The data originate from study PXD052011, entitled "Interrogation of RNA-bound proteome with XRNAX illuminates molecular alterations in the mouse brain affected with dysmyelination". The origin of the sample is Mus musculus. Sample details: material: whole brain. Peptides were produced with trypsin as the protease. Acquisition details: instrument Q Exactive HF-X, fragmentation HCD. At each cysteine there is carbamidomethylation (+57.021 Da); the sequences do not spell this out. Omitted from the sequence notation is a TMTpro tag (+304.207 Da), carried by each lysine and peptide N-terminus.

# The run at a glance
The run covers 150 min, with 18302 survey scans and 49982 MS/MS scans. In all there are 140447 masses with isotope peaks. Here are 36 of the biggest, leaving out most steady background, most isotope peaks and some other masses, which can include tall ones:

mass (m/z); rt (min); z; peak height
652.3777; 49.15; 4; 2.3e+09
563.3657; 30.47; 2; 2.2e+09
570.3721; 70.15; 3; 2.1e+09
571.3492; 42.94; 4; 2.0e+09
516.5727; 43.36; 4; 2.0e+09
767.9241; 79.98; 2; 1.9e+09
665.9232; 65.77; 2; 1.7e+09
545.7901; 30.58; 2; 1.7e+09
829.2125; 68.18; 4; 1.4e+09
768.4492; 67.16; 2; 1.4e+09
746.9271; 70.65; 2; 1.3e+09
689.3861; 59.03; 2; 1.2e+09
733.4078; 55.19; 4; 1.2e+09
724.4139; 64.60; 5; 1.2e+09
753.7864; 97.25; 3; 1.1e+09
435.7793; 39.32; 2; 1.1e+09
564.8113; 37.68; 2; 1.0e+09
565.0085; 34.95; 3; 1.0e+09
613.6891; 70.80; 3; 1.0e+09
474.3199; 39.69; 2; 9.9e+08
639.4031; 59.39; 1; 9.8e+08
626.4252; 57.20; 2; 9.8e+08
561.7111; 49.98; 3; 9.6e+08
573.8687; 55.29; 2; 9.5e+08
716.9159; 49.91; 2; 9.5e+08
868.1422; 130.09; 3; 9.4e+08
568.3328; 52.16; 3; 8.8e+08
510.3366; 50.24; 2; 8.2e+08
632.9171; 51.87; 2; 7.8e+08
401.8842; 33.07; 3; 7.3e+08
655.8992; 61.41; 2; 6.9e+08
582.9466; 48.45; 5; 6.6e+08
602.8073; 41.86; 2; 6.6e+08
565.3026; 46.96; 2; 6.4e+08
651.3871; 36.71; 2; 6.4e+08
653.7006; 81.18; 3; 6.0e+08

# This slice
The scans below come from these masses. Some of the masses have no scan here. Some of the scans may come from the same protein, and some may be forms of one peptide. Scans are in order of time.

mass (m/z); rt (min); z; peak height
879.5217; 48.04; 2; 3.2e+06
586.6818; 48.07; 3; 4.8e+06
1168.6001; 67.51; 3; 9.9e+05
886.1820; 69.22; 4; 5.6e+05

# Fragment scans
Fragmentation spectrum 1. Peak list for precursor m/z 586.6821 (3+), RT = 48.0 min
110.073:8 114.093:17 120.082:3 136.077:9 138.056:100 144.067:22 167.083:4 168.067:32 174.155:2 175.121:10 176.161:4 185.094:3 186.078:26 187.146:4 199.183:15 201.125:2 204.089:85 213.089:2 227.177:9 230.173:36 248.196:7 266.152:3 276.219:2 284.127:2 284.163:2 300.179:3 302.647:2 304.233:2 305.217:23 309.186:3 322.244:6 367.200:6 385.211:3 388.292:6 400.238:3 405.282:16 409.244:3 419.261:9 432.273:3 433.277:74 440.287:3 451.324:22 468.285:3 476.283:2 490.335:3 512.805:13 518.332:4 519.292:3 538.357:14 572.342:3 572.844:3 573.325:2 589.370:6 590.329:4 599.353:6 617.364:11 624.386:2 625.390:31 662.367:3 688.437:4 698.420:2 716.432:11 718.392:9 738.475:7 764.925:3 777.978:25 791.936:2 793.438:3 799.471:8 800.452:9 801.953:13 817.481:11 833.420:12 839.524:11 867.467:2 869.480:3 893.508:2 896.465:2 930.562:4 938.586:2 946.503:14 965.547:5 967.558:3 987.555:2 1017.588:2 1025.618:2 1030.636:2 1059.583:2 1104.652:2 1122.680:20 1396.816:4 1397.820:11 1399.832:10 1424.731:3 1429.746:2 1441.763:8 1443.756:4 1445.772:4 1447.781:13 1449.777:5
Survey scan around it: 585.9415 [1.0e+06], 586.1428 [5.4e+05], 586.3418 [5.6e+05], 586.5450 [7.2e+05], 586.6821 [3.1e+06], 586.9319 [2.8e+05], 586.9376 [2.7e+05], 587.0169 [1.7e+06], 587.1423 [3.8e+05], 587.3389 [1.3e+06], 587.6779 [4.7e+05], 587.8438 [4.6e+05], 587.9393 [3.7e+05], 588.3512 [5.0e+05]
Ion assignments: HexNAc fragment at 138.06; HexNAc fragment at 144.07; internal PS-H2O at 167.08; HexNAc-2H2O at 168.07; internal PS at 185.09; HexNAc-H2O at 186.08; internal VT at 201.13; HexNAc at 204.09; internal PSV-H2O at 266.15; internal PSV at 284.16; tag ion at 305.22; internal PSVT at 385.21; a1 at 405.28; b1 at 433.28; y1 at 451.32; y2 at 538.36; a3 at 589.37; b3-H2O at 599.35; b3 at 617.36; y3 at 625.39; a4 at 688.44; b4-H2O at 698.42; b4 at 716.43; y4 at 738.48; Y0++ at 777.98; b5-H2O at 799.47; b5-NH3 at 800.45; b5 at 817.48; y5 at 839.52; b6 at 930.56; y6 at 938.59; y7 at 1025.62; y8 at 1122.68
Sequence: QPSVTISSK and O-linked sugar of composition HexNAc1 (+203.079 Da), position not fixed by the fragments
Estimated probability: 90%
From: Neurofilament medium polypeptide (Nefm, P08553)

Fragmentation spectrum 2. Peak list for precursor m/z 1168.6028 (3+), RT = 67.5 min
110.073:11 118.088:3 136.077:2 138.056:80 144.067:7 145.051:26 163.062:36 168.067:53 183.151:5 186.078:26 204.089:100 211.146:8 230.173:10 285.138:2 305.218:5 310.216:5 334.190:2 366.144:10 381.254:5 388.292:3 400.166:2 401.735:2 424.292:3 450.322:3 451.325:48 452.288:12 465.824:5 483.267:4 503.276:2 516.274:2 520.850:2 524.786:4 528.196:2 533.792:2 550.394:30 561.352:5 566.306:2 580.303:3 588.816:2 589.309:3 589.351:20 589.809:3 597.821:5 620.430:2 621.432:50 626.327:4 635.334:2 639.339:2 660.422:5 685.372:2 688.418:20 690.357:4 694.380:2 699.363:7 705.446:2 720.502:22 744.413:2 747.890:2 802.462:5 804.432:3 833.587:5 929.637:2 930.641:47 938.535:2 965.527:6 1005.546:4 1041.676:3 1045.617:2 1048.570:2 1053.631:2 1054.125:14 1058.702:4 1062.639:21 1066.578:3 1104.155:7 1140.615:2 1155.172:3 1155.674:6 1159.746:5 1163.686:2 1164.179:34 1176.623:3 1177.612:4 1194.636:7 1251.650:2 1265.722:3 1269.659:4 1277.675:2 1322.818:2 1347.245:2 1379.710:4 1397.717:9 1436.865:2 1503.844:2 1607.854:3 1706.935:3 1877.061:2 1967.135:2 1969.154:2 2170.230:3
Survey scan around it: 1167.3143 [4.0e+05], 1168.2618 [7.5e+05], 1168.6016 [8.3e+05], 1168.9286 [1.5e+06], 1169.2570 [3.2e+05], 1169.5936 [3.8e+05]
Ion assignments: immonium H at 110.07; immonium Y at 136.08; HexNAc fragment at 138.06; HexNAc fragment at 144.07; HexNAc-2H2O at 168.07; internal PL-CO at 183.15; HexNAc-H2O at 186.08; HexNAc at 204.09; internal PL at 211.15; tag ion at 305.22; internal PLV at 310.22; HexHexNAc at 366.14; internal PLVA at 381.25; b4++ at 401.74; a1 at 424.29; y1 at 451.33; b1 at 452.29; y6++ at 465.82; b5++ at 483.27; b6-H2O++ at 524.79; Hex2HexNAc at 528.20; b6++ at 533.79; y2 at 550.39; a2 at 561.35; b7-H2O++ at 588.82; b7-NH3++ at 589.31; b2 at 589.35; b7-NH3++ iso1 at 589.81; b7++ at 597.82; y3 at 621.43; a3 at 660.42; b3 at 688.42; b9-NH3++ at 694.38; y4 at 720.50; b4 at 802.46; y5 at 833.59; y6 at 930.64; b5 at 965.53; y7-NH3 at 1041.68; b6-H2O at 1048.57; y7 at 1058.70; Y0++ at 1062.64; b6 at 1066.58; y8 at 1159.75; Y1++ at 1164.18; b7-H2O at 1176.62; b7-NH3 at 1177.61; b7 at 1194.64; Y2++ at 1265.72; y9 at 1322.82; y10 at 1436.87; b10 at 1503.84
Sequence: FHVNYTQPLVAVK carrying about 1379 Da of N-glycan of unsettled composition, taking the precursor as the M+1 isotope peak
Estimated probability: 90%
From: Sodium/potassium-transporting ATPase subunit beta-2 (Atp1b2, P14231)

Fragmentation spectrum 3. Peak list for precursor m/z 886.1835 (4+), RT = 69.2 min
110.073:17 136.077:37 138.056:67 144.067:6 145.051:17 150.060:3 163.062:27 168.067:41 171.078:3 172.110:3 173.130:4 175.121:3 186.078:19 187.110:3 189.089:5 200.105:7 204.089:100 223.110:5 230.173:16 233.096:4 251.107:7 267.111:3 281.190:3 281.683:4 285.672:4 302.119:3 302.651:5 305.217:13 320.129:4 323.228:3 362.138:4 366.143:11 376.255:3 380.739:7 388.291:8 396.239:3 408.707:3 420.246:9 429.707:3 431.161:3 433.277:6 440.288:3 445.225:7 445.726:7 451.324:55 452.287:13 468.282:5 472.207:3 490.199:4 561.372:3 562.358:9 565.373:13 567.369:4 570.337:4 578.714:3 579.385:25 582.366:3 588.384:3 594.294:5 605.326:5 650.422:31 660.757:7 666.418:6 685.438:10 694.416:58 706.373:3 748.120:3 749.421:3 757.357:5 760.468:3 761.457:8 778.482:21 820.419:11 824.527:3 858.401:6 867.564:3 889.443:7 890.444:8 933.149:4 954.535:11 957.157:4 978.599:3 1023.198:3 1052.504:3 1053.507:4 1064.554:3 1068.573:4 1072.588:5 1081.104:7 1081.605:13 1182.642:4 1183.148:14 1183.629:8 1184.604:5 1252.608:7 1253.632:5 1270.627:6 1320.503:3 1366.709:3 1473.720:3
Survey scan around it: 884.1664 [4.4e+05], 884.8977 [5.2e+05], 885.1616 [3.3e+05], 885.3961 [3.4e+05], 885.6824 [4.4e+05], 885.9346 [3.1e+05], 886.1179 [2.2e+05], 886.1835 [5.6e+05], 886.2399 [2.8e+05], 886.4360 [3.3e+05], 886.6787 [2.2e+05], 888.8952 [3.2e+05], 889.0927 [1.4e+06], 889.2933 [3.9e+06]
Ion assignments: immonium Y at 136.08; HexNAc fragment at 138.06; HexNAc fragment at 144.07; HexNAc-2H2O at 168.07; internal QA-CO at 172.11; HexNAc-H2O at 186.08; internal QA at 200.11; HexNAc at 204.09; y2-NH3++ at 281.68; tag ion at 305.22; HexHexNAc at 366.14; y1 at 451.32; b1 at 452.29; internal PYND at 490.20; y2-H2O at 561.37; y2-NH3 at 562.36; b2 at 565.37; y2 at 579.39; y3 at 650.42; a3 at 666.42; b3 at 694.42; y4-H2O at 760.47; y4-NH3 at 761.46; y4 at 778.48; b5 at 954.54; y6 at 978.60; b6 at 1068.57; Y0++ at 1081.10; Y0++ iso1 at 1081.61; Y1++ at 1182.64; b9-NH3 at 1366.71
Sequence: FLEPYNDSIQAQK plus an N-glycan near 1379 Da; its composition is open, taking the precursor as the M+2 isotope peak
Estimated probability: 90%
From: Sodium/potassium-transporting ATPase subunit beta-2 (Atp1b2, P14231)

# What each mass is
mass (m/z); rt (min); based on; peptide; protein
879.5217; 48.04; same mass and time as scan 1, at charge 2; QPSVTISSK + O-linked sugar of composition HexNAc1 (+203.079 Da) (site open); Nefm
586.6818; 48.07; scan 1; QPSVTISSK plus O-linked sugar of composition HexNAc1 (+203.079 Da), site not determined; Nefm
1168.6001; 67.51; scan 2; FHVNYTQPLVAVK with an N-glycan of about 1379 Da, composition not settled, taking the precursor as the M+1 isotope peak; Atp1b2
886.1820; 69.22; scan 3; FLEPYNDSIQAQK plus an N-glycan near 1379 Da; its composition is open, taking the precursor as the M+2 isotope peak; Atp1b2

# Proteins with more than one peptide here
- Scans 2 and 3: 2 peptides of Sodium/potassium-transporting ATPase subunit beta-2 (Atp1b2, P14231). These scans cover residues 113-125 and 235-247 of its 290 residues.